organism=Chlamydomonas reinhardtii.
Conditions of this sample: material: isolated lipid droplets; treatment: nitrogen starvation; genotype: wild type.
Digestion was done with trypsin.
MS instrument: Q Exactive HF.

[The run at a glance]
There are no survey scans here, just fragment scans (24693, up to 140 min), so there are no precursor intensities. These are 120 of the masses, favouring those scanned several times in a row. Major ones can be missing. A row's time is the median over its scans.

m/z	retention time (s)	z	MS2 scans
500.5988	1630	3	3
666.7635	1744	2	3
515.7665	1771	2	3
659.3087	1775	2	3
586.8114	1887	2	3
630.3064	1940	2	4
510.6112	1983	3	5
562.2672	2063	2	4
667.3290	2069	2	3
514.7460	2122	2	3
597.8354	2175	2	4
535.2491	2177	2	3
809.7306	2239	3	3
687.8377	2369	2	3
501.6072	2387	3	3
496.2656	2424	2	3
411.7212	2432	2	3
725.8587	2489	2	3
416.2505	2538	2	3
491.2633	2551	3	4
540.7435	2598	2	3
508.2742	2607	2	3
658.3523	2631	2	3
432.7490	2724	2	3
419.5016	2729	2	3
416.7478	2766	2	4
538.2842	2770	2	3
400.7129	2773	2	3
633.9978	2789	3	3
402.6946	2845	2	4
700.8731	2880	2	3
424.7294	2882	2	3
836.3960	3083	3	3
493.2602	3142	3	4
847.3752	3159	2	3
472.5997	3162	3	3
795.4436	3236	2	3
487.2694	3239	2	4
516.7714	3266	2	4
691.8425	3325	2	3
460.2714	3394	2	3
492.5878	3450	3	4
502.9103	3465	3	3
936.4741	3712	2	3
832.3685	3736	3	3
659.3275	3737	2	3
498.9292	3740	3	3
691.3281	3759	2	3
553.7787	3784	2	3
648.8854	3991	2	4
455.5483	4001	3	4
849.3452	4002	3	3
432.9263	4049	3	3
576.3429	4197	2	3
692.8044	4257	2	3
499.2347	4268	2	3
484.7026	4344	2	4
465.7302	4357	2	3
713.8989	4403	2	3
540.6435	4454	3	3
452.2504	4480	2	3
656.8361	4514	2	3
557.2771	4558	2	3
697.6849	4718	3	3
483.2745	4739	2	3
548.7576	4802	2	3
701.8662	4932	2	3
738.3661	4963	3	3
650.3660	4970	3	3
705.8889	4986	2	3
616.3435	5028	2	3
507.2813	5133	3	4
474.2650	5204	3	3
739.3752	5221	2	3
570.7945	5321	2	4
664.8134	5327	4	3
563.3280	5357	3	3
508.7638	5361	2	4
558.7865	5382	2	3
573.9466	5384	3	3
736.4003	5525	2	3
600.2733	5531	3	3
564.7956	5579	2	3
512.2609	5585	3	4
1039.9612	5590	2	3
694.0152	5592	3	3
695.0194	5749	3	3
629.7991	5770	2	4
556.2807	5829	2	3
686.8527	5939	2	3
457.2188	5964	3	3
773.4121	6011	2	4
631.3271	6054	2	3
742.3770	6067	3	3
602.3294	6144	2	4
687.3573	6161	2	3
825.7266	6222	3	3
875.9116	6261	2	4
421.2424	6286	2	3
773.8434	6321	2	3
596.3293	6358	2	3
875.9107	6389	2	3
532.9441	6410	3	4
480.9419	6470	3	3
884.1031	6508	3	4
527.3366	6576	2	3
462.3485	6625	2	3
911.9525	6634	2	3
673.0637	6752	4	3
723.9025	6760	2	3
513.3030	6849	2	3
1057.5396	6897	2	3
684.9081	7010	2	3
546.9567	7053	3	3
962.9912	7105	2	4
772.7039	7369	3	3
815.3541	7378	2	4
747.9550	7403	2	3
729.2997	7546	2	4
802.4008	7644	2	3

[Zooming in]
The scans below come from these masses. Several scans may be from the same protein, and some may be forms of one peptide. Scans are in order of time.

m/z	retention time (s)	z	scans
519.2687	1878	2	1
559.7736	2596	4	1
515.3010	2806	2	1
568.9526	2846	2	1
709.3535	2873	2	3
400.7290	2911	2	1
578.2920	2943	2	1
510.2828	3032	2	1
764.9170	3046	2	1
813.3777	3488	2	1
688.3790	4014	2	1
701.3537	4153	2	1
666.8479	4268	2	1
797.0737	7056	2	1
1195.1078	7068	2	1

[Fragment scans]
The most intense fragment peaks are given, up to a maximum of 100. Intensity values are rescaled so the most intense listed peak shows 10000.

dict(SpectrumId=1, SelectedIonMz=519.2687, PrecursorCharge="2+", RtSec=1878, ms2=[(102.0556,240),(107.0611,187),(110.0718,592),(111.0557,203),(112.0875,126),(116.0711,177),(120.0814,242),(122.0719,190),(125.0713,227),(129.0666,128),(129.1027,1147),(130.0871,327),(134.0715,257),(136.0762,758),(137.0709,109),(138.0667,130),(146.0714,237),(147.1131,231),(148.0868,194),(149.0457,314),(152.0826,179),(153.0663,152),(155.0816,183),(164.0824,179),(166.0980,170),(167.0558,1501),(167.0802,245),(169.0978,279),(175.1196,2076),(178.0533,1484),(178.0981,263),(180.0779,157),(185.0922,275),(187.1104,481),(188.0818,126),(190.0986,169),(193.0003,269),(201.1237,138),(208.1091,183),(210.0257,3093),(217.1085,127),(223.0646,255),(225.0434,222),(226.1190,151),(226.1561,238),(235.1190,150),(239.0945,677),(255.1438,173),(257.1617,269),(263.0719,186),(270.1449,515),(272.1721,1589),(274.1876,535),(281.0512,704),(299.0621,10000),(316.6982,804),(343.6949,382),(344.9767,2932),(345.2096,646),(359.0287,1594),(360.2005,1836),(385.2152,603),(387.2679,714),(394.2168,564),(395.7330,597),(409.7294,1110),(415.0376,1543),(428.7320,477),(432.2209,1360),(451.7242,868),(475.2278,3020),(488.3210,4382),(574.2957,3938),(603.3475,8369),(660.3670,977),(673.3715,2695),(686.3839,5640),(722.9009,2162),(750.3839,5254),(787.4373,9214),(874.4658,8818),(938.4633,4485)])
Peptide: VSTM(ox)DTLVR (prob. 0.99)
Protein: YdbS-like PH domain-containing protein (CHLRE_01g025350v5, A0A2K3E6F2)
Peaks accounted for:
112.0875  imm(R-NH3)
169.0978  b_2-H2O
175.1196  y_1
187.1104  b_2
257.1617  y_2-NH3
270.1449  b_3-H2O
274.1876  y_2
488.3210  y_4
603.3475  y_5
686.3839  y_6-CH4SO
750.3839  y_6
787.4373  y_7-CH4SO
874.4658  y_8-CH4SO
938.4633  y_8

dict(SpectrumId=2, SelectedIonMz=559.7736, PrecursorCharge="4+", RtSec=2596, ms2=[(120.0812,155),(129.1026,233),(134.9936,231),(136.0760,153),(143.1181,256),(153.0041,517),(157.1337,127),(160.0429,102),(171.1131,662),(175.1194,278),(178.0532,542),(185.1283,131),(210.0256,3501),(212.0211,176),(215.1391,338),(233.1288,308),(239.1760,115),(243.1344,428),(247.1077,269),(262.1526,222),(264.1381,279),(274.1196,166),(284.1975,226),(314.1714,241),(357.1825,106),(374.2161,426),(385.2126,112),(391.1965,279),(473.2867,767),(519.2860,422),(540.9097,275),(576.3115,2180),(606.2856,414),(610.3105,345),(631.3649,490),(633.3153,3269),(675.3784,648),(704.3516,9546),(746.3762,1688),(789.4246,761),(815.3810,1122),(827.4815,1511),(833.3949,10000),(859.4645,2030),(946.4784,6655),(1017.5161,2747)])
Peptide: QYIQDASGHQTFANVGKESR (prob. 0.90)
Protein: Uncharacterized protein (CHLRE_03g206750v5, A0A2K3DYY4)
Peaks accounted for:
120.0812  imm(F)
136.0760  imm(Y)
175.1194  y_1
262.1526  y_2
264.1381  a_2
274.1196  b_2-H2O
391.1965  y_3
519.2860  y_4
576.3115  y_5
606.2856  b_11-H2O++
610.3105  y_11-NH3++
675.3784  y_6
789.4246  y_7

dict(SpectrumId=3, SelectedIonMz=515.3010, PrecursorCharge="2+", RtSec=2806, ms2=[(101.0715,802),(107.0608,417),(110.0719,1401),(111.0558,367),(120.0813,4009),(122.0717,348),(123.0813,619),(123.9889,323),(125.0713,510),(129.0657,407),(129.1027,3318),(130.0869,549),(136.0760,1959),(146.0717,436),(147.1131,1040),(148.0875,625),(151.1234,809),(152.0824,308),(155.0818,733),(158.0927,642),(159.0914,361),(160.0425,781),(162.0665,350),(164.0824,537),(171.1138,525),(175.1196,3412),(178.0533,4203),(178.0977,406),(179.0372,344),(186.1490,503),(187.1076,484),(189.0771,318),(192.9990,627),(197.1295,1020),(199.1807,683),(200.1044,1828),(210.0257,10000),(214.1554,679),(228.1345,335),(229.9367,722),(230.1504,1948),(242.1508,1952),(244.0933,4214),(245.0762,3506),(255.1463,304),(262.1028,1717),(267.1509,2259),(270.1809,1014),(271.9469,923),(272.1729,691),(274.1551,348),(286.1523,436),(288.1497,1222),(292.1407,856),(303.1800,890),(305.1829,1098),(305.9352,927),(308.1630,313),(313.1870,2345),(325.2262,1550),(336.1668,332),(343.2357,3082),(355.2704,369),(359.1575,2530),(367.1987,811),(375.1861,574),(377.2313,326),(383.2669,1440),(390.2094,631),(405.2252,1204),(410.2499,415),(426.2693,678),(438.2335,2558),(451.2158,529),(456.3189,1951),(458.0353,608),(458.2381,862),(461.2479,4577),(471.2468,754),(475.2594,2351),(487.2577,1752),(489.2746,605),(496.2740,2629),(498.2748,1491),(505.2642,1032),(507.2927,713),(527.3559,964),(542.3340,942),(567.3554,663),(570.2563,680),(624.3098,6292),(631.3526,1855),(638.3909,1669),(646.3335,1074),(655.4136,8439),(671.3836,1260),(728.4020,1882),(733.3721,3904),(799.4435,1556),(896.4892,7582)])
Peptide: TKIIAQIQD (prob. 0.99)
Protein: YdbS-like PH domain-containing protein (CHLRE_01g025350v5, A0A2K3E6F2)
Peaks accounted for:
101.0715  imm(Q)
230.1504  b_2
244.0933  y_2-H2O
245.0762  y_2-NH3
262.1028  y_2
325.2262  b_3-H2O
343.2357  b_3
375.1861  y_3
456.3189  b_4
527.3559  b_5
638.3909  b_6-NH3
655.4136  b_6

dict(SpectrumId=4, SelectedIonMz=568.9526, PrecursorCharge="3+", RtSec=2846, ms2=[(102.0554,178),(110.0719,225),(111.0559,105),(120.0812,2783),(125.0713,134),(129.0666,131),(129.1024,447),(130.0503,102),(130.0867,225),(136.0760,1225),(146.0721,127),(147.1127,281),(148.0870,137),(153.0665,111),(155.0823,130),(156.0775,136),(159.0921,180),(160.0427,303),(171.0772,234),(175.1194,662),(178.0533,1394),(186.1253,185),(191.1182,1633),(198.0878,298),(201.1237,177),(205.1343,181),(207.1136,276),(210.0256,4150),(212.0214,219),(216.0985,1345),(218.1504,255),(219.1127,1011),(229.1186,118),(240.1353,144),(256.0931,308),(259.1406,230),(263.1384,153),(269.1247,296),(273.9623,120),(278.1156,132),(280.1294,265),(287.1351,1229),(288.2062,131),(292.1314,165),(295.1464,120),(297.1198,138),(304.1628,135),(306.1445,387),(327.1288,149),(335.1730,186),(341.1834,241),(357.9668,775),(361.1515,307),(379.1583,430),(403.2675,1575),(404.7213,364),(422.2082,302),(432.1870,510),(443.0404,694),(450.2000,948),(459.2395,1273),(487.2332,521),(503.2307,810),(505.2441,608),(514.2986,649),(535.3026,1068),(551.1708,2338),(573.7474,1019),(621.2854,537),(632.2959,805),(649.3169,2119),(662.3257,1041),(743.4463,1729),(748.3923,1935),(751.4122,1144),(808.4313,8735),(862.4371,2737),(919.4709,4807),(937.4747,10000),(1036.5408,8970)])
Peptide: not identified

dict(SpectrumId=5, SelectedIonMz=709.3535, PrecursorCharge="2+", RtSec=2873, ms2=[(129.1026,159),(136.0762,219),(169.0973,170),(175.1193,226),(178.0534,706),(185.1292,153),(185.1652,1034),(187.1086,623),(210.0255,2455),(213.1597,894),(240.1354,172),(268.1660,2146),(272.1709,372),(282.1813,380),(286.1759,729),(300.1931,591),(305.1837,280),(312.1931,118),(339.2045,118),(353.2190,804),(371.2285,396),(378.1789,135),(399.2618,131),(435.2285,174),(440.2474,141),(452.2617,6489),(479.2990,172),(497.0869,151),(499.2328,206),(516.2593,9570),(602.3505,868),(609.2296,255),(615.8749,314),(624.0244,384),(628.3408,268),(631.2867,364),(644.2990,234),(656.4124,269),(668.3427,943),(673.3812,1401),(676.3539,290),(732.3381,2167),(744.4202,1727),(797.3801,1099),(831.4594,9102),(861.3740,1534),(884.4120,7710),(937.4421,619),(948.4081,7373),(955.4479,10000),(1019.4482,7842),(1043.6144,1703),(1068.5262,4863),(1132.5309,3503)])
Peptide: VSVLASETDPM(ox)PR (prob. 0.99)
Protein: YdbS-like PH domain-containing protein (CHLRE_01g025350v5, A0A2K3E6F2)
Peaks accounted for:
169.0973  b_2-H2O
175.1193  y_1
187.1086  b_2
268.1660  b_3-H2O
272.1709  y_2
282.1813  int. SVL-H2O
286.1759  b_3
300.1931  int. SVL
371.2285  int. SVLA
399.2618  b_4
452.2617  y_4-CH4SO
499.2328  y_4-NH3
516.2593  y_4
631.2867  y_5
732.3381  y_6
797.3801  y_7-CH4SO
861.3740  y_7
884.4120  y_8-CH4SO
948.4081  y_8
955.4479  y_9-CH4SO
1019.4482  y_9
1068.5262  y_10-CH4SO
1132.5309  y_10

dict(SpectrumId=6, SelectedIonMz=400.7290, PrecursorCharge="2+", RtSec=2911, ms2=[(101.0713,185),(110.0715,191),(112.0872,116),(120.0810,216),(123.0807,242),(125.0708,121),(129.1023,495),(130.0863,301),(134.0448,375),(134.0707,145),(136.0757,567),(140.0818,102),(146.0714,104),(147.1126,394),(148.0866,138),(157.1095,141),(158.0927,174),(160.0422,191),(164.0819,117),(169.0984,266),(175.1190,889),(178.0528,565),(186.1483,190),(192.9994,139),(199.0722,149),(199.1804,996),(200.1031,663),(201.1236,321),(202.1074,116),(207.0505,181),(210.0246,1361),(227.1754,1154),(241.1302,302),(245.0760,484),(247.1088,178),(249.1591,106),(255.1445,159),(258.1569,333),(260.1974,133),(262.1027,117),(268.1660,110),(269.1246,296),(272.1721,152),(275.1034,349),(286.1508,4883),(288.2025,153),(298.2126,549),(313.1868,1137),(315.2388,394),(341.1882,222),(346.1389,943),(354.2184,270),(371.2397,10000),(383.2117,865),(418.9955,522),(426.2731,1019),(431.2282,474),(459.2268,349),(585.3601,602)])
Relative to scan 3, the neutral mass is about 229.14 Da lighter. Recurring here: that scan's y_2. Moved by the same mass: scan 3's b_4 to 227.1754 (b_2 here), b_5 to 298.2126 (b_3 here), b_6 to 426.2731 (b_4 here).
Peptide: IIAQIQD (prob. 0.90)
Protein: YdbS-like PH domain-containing protein (CHLRE_01g025350v5, A0A2K3E6F2)
Peaks accounted for:
101.0713  imm(Q)
134.0448  y_1
199.1804  a_2
227.1754  b_2
245.0760  y_2-NH3
262.1027  y_2
298.2126  b_3
426.2731  b_4

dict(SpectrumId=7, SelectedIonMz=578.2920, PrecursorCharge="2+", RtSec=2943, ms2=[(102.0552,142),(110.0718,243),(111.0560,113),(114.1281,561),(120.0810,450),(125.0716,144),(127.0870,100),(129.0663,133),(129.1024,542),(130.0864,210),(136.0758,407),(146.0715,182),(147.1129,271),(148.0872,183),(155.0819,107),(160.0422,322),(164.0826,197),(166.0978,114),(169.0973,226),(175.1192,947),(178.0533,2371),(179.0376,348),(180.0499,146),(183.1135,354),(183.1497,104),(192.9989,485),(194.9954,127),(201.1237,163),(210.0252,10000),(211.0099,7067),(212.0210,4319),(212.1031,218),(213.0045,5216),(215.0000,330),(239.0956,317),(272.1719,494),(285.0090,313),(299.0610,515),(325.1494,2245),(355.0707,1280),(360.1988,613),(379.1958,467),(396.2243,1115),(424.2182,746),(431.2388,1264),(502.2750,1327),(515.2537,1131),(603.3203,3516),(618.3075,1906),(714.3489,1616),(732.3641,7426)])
Peptide: (pyro)-QVNVETAAGAGR (prob. 0.99)
Protein: YdbS-like PH domain-containing protein (CHLRE_01g025350v5, A0A2K3E6F2)
Peaks accounted for:
102.0552  imm(E)
175.1192  y_1
183.1135  a_2
325.1494  b_3
360.1988  y_4
396.2243  a_4
424.2182  b_4
431.2388  y_5
502.2750  y_6
603.3203  y_7
714.3489  y_8-H2O
732.3641  y_8

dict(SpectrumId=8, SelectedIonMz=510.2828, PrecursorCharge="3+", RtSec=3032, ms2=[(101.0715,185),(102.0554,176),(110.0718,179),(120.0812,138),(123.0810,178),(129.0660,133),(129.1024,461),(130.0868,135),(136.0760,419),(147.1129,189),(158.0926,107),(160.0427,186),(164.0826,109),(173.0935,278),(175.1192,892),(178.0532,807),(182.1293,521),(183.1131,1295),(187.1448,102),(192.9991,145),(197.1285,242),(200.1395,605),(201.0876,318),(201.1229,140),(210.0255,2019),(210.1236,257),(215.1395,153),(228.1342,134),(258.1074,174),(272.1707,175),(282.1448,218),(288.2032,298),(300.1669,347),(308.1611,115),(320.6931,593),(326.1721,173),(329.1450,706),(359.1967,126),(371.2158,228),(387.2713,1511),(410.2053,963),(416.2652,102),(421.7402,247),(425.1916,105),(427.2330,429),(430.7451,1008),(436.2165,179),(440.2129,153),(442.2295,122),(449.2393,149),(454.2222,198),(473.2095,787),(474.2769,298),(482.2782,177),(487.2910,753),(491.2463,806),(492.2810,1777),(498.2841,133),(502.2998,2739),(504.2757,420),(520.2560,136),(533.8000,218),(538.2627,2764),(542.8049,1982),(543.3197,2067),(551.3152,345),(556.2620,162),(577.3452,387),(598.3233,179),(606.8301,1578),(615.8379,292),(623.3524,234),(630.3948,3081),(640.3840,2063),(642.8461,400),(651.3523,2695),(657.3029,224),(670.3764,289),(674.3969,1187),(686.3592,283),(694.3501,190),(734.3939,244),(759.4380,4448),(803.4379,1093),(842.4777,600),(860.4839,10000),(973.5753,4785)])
Peptide: QVAEQLTEKDVIR (prob. 0.99)
Protein: Uncharacterized protein (CHLRE_02g107550v5, A8I3U7)
Peaks accounted for:
101.0715  a_1
102.0554  imm(E)
158.0926  y_1-NH3
173.0935  int. AE-CO
175.1192  y_1
187.1448  int. LT-CO
197.1285  int. LT-H2O
200.1395  a_2
201.0876  int. AE
210.1236  b_2-H2O
215.1395  int. LT
228.1342  b_2
258.1074  int. EQ
282.1448  b_3-NH3
288.2032  y_2
329.1450  int. AEQ
371.2158  y_6-H2O++
387.2713  y_3
410.2053  b_4-H2O
421.7402  y_7-H2O++
430.7451  y_7++
442.2295  int. AEQL
487.2910  y_8++
502.2998  y_4
504.2757  precursor-H2O+++
538.2627  b_5-H2O
542.8049  y_9-NH3++
551.3152  y_9++
606.8301  y_10-H2O++
615.8379  y_10++
630.3948  y_5
642.8461  y_11-NH3++
651.3523  y_11++
759.4380  y_6
842.4777  y_7-H2O
860.4839  y_7
973.5753  y_8

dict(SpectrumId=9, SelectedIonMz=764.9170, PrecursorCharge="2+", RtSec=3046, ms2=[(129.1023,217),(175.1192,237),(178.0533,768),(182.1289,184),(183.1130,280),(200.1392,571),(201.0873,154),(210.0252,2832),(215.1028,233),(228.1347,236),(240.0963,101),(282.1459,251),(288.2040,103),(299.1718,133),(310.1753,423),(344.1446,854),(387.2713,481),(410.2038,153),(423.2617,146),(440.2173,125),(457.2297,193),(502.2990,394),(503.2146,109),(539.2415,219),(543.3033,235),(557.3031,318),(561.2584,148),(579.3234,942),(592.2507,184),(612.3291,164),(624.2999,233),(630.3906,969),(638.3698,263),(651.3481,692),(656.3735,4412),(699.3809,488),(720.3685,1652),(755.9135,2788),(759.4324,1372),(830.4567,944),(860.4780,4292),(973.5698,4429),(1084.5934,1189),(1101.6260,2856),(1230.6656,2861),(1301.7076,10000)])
Same neutral mass as scan 8, in a different charge state and at about the same time. The peaks in common include scan 8's y_1, y_2, y_3, y_4, y_5, y_6, y_7 and y_8.
Peptide: QVAEQLTEKDVIR (prob. 0.99)
Protein: Uncharacterized protein (CHLRE_02g107550v5, A8I3U7)
Peaks accounted for:
175.1192  y_1
200.1392  a_2
201.0873  int. AE
215.1028  int. DV
228.1347  b_2
282.1459  b_3-NH3
288.2040  y_2
299.1718  b_3
387.2713  y_3
410.2038  b_4-H2O
502.2990  y_4
539.2415  b_5-NH3
630.3906  y_5
755.9135  precursor-H2O++
759.4324  y_6
860.4780  y_7
973.5698  y_8
1084.5934  y_9-NH3
1101.6260  y_9
1230.6656  y_10
1301.7076  y_11

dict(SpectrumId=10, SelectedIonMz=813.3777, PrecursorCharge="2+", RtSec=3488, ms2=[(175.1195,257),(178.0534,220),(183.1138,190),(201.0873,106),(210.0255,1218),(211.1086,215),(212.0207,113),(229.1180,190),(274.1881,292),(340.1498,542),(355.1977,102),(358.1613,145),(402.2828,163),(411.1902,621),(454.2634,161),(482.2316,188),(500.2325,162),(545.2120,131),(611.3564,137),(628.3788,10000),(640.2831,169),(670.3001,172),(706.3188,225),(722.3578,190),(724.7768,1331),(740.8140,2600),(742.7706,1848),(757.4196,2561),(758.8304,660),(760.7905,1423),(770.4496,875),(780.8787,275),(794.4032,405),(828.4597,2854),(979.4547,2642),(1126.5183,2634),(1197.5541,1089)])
Peptide: EVEAAFC(triox)AEPEKVR (prob. 0.90)
Protein: YdbS-like PH domain-containing protein (CHLRE_01g025350v5, A0A2K3E6F2)
Peaks accounted for:
175.1195  y_1
201.0873  int. EA
211.1086  b_2-H2O
229.1180  b_2
274.1881  y_2
340.1498  b_3-H2O
355.1977  int. PEK
358.1613  b_3
402.2828  y_3
411.1902  b_4-H2O
454.2634  int. PEKV
482.2316  b_5-H2O
500.2325  b_5
611.3564  y_5-NH3
628.3788  y_5
757.4196  y_6
828.4597  y_7
979.4547  y_8
1126.5183  y_9
1197.5541  y_10

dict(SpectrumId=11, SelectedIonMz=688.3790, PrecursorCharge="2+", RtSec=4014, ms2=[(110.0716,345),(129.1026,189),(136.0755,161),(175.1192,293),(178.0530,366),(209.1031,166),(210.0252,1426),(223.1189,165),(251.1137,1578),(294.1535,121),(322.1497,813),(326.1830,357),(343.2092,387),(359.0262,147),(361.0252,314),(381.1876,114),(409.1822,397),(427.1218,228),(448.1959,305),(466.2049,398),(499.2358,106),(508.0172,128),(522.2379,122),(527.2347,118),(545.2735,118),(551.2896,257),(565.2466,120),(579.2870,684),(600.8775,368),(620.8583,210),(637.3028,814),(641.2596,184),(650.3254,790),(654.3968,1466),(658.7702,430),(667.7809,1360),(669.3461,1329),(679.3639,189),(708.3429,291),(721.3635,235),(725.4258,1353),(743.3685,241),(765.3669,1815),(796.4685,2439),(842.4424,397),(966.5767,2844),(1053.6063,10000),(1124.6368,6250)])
Peptide: unassigned

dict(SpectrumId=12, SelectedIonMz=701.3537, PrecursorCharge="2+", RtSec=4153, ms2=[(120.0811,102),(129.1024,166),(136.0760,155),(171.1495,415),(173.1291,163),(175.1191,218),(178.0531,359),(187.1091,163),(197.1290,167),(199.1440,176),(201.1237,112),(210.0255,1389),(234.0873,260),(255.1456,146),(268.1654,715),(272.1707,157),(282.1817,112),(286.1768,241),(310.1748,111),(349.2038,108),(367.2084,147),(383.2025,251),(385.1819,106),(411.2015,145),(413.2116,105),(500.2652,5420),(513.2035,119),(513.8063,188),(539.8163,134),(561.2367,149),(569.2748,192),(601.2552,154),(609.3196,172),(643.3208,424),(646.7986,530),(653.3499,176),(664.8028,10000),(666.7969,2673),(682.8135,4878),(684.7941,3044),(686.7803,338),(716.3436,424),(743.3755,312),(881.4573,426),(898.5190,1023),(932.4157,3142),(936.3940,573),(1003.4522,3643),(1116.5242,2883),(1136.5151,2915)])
Against scan 5, the neutral mass is about 16.00 Da lighter. The peaks in common include scan 5's b_2, b_3, y_1 and y_2. Shifted by that mass: scan 5's y_4 to 500.2652, y_6 to 716.3436, y_8 to 932.4157, y_9 to 1003.4522, y_10 to 1116.5242.
Peptide: VSVLASETDPMPR (prob. 0.99)
Protein: YdbS-like PH domain-containing protein (CHLRE_01g025350v5, A0A2K3E6F2)
Peaks accounted for:
175.1191  y_1
187.1091  b_2
255.1456  y_2-NH3
268.1654  b_3-H2O
272.1707  y_2
286.1768  b_3
500.2652  y_4
716.3436  y_6
932.4157  y_8
1003.4522  y_9
1116.5242  y_10

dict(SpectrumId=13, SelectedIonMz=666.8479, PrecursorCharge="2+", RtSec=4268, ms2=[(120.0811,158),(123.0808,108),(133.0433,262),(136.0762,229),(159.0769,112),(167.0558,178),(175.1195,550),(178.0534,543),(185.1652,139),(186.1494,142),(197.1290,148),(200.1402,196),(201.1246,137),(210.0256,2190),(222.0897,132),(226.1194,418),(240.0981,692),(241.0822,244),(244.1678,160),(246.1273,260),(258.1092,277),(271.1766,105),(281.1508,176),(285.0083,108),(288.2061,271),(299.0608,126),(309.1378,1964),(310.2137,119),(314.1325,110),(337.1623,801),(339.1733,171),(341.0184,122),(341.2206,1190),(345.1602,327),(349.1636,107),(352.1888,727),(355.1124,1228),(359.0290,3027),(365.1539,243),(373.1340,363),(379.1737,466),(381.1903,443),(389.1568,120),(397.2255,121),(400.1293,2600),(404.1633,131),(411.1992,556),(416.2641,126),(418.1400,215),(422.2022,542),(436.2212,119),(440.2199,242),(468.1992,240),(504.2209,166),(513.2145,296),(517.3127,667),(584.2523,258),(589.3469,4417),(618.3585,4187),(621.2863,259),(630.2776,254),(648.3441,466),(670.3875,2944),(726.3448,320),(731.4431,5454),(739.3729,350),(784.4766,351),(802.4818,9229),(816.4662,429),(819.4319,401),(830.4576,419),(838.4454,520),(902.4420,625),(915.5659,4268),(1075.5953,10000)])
Peptide: EQC(cam)LALTTQLR (prob. 0.99)
Protein: Photosystem I reaction center subunit II, chloroplastic (psaD, Q39615)
Peaks accounted for:
133.0433  imm(C(cam))
175.1195  y_1
240.0981  b_2-H2O
241.0822  b_2-NH3
258.1092  b_2
271.1766  y_2-NH3
288.2061  y_2
345.1602  int. C(cam)LA
400.1293  b_3-H2O
416.2641  y_3
418.1400  b_3
513.2145  b_4-H2O
517.3127  y_4
584.2523  b_5-H2O
618.3585  y_5
731.4431  y_6
784.4766  y_7-H2O
802.4818  y_7
915.5659  y_8
1075.5953  y_9

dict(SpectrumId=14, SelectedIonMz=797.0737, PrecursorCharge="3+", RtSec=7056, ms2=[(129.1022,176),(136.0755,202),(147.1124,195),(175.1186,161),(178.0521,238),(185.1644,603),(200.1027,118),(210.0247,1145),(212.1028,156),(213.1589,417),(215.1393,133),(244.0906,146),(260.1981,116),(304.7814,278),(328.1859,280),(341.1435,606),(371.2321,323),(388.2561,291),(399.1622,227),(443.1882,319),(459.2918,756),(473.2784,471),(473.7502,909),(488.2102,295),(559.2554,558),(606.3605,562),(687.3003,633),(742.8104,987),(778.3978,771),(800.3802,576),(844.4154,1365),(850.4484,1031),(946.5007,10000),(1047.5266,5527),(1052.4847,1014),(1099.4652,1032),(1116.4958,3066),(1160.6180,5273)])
Peptide: LVDAANAM(ox)DQAIITPNEFAQIK (prob. 0.99)
Protein: YdbS-like PH domain-containing protein (CHLRE_01g025350v5, A0A2K3E6F2)
Peaks accounted for:
129.1022  y_1-H2O
147.1124  y_1
185.1644  a_2
200.1027  int. QA
212.1028  int. PN
213.1589  b_2
215.1393  int. IT
244.0906  int. DQ
260.1981  y_2
328.1859  b_3
341.1435  int. PNE
371.2321  y_3-NH3
388.2561  y_3
459.2918  y_4
473.7502  y_8++
488.2102  int. PNEF
606.3605  y_5
946.5007  y_8
1047.5266  y_9
1099.4652  b_11-NH3
1116.4958  b_11
1160.6180  y_10

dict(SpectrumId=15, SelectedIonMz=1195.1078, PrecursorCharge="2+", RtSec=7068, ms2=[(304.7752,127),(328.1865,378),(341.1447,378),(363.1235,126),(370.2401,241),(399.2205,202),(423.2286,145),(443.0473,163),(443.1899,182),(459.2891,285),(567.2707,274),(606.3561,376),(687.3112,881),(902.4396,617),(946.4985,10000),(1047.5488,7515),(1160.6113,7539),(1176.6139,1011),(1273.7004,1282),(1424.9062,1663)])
The same neutral mass as scan 14, in a different charge state and at about the same time. The peaks in common include that scan's b_3, y_4, y_5, y_8, y_9 and y_10.
Peptide: LVDAANAM(ox)DQAIITPNEFAQIK (prob. 0.90)
Protein: YdbS-like PH domain-containing protein (CHLRE_01g025350v5, A0A2K3E6F2)
Peaks accounted for:
328.1865  b_3
341.1447  int. PNE
370.2401  y_3-H2O
399.2205  b_4
459.2891  y_4
567.2707  b_6-NH3
606.3561  y_5
946.4985  y_8
1047.5488  y_9
1160.6113  y_10
1273.7004  y_11

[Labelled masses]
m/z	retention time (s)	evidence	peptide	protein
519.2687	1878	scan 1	VSTM(ox)DTLVR	YdbS-like PH domain-containing protein (A0A2K3E6F2)
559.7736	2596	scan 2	QYIQDASGHQTFANVGKESR	Uncharacterized protein (A0A2K3DYY4)
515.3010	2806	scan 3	TKIIAQIQD	YdbS-like PH domain-containing protein (A0A2K3E6F2)
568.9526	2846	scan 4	unknown	-
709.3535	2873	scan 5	VSVLASETDPM(ox)PR	YdbS-like PH domain-containing protein (A0A2K3E6F2)
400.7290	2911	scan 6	IIAQIQD	YdbS-like PH domain-containing protein (A0A2K3E6F2)
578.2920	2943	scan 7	(pyro)-QVNVETAAGAGR	YdbS-like PH domain-containing protein (A0A2K3E6F2)
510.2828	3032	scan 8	QVAEQLTEKDVIR	Uncharacterized protein (A8I3U7)
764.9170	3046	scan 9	QVAEQLTEKDVIR	Uncharacterized protein (A8I3U7)
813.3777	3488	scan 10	EVEAAFC(triox)AEPEKVR	YdbS-like PH domain-containing protein (A0A2K3E6F2)
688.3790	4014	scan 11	unknown	-
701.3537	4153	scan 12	VSVLASETDPMPR	YdbS-like PH domain-containing protein (A0A2K3E6F2)
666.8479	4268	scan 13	EQC(cam)LALTTQLR	psaD
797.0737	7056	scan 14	LVDAANAM(ox)DQAIITPNEFAQIK	YdbS-like PH domain-containing protein (A0A2K3E6F2)
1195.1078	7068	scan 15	LVDAANAM(ox)DQAIITPNEFAQIK	YdbS-like PH domain-containing protein (A0A2K3E6F2)

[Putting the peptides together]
- Scans 1, 3, 5, 6, 7, 10, 12, 14 and 15: 7 peptides of YdbS-like PH domain-containing protein (CHLRE_01g025350v5, A0A2K3E6F2). These scans cover residues 57-82, 124-132 and 146-189 of its 189 residues.